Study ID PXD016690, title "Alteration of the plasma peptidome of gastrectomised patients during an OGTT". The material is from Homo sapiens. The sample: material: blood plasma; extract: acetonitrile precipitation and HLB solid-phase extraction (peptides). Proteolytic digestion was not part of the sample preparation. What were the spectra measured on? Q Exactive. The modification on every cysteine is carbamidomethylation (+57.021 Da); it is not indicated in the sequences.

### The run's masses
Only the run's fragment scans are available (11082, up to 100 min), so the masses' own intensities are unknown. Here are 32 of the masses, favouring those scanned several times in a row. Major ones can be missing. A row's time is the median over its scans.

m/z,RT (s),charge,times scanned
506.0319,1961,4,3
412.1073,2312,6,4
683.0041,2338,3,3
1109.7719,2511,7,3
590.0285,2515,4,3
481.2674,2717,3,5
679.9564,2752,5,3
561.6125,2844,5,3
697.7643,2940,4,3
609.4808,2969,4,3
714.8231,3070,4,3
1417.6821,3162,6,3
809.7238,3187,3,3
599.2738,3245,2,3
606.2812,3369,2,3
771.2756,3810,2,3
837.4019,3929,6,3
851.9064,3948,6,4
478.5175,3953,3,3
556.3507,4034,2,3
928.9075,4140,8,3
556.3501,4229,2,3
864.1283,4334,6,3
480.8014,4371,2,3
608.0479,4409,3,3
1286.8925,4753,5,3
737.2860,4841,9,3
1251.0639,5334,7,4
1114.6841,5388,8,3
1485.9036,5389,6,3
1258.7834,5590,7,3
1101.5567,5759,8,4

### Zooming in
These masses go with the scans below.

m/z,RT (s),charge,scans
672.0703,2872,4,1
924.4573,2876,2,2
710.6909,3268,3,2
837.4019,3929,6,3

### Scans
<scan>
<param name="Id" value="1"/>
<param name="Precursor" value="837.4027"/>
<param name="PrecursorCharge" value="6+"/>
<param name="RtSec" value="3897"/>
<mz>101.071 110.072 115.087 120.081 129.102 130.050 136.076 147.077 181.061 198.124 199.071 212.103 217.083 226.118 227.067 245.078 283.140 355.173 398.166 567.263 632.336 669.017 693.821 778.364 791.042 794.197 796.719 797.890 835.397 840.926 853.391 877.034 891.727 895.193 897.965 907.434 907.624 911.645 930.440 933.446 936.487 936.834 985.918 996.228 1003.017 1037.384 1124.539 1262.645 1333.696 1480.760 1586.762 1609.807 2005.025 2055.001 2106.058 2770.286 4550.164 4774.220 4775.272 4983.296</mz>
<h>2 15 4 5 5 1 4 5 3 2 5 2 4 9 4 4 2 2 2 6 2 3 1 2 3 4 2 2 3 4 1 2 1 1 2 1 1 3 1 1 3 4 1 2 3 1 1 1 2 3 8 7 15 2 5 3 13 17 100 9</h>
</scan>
Candidate peptides: unidentified

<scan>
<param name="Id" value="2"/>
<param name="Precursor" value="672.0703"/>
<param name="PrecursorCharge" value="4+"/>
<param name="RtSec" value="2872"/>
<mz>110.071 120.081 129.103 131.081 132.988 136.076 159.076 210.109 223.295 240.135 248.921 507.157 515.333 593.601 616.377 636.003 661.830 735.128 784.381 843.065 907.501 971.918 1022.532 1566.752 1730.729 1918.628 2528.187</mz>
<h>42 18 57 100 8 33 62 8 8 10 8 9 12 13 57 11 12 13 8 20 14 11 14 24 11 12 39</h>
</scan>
Candidate peptides:
- SAAEKEKEMDPFHYDYQTLRIGG	probable
Peak annotations: y5 at 515.333, y6 at 616.377, y8 at 907.501, y9 at 1022.532, y11^2 at 661.830, y13 at 1566.752, y21^3 at 843.065, b2 at 159.076, b15^3 at 593.601, a2 at 131.081, immonium H at 110.071, immonium F at 120.081, immonium Y at 136.076

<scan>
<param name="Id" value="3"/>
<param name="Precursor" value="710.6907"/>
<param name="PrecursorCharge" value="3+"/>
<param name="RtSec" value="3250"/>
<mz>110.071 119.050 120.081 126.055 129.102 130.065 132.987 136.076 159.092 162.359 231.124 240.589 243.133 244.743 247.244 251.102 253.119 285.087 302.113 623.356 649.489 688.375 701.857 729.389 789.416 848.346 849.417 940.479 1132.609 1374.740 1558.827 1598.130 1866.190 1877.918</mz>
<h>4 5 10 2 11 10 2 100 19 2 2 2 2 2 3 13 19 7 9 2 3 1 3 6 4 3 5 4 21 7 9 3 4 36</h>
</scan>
Candidate peptides:
- KEKHYYIGIIETTWDYA	probable
Peak annotations: y2 at 253.119, b6 at 849.417, b9 at 1132.609, b10^2 at 623.356, b11 at 1374.740, b15 at 1877.918, b12-18^2 at 729.389, b13-18 at 1558.827, int. IE at 243.133, int. WD at 302.113, immonium H at 110.071, immonium Y at 136.076, immonium W at 159.092

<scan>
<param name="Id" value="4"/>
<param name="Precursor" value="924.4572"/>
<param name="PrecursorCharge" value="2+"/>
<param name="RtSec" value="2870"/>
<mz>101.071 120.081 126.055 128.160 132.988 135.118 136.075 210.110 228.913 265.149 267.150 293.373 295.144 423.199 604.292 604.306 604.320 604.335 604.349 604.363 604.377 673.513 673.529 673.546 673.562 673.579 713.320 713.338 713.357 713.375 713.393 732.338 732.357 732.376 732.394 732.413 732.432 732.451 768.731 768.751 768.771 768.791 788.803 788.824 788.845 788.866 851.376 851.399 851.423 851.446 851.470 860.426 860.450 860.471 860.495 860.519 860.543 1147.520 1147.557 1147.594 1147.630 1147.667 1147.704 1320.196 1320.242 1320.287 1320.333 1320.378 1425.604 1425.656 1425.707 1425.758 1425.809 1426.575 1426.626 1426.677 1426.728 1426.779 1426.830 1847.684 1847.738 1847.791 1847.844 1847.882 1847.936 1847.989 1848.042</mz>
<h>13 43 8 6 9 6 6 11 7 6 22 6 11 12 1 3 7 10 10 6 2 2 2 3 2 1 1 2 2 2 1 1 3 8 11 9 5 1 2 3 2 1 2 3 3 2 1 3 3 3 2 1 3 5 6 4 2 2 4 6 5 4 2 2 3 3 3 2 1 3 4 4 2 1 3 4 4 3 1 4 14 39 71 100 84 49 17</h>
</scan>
Candidate peptides:
- FFQYDTWKQSTQRL	probable
Peak annotations: y5 at 604.335, y6 at 732.394, y7 at 860.495, y9 at 1147.630, y11 at 1425.707, y11^2 at 713.357, b2 at 295.144, b3 at 423.199, a2 at 267.150, immonium Q at 101.071, immonium F at 120.081, immonium Y at 136.075

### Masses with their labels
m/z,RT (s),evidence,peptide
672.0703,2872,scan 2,SAAEKEKEMDPFHYDYQTLRIGG
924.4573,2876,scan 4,FFQYDTWKQSTQRL
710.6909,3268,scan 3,KEKHYYIGIIETTWDYA
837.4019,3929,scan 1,unknown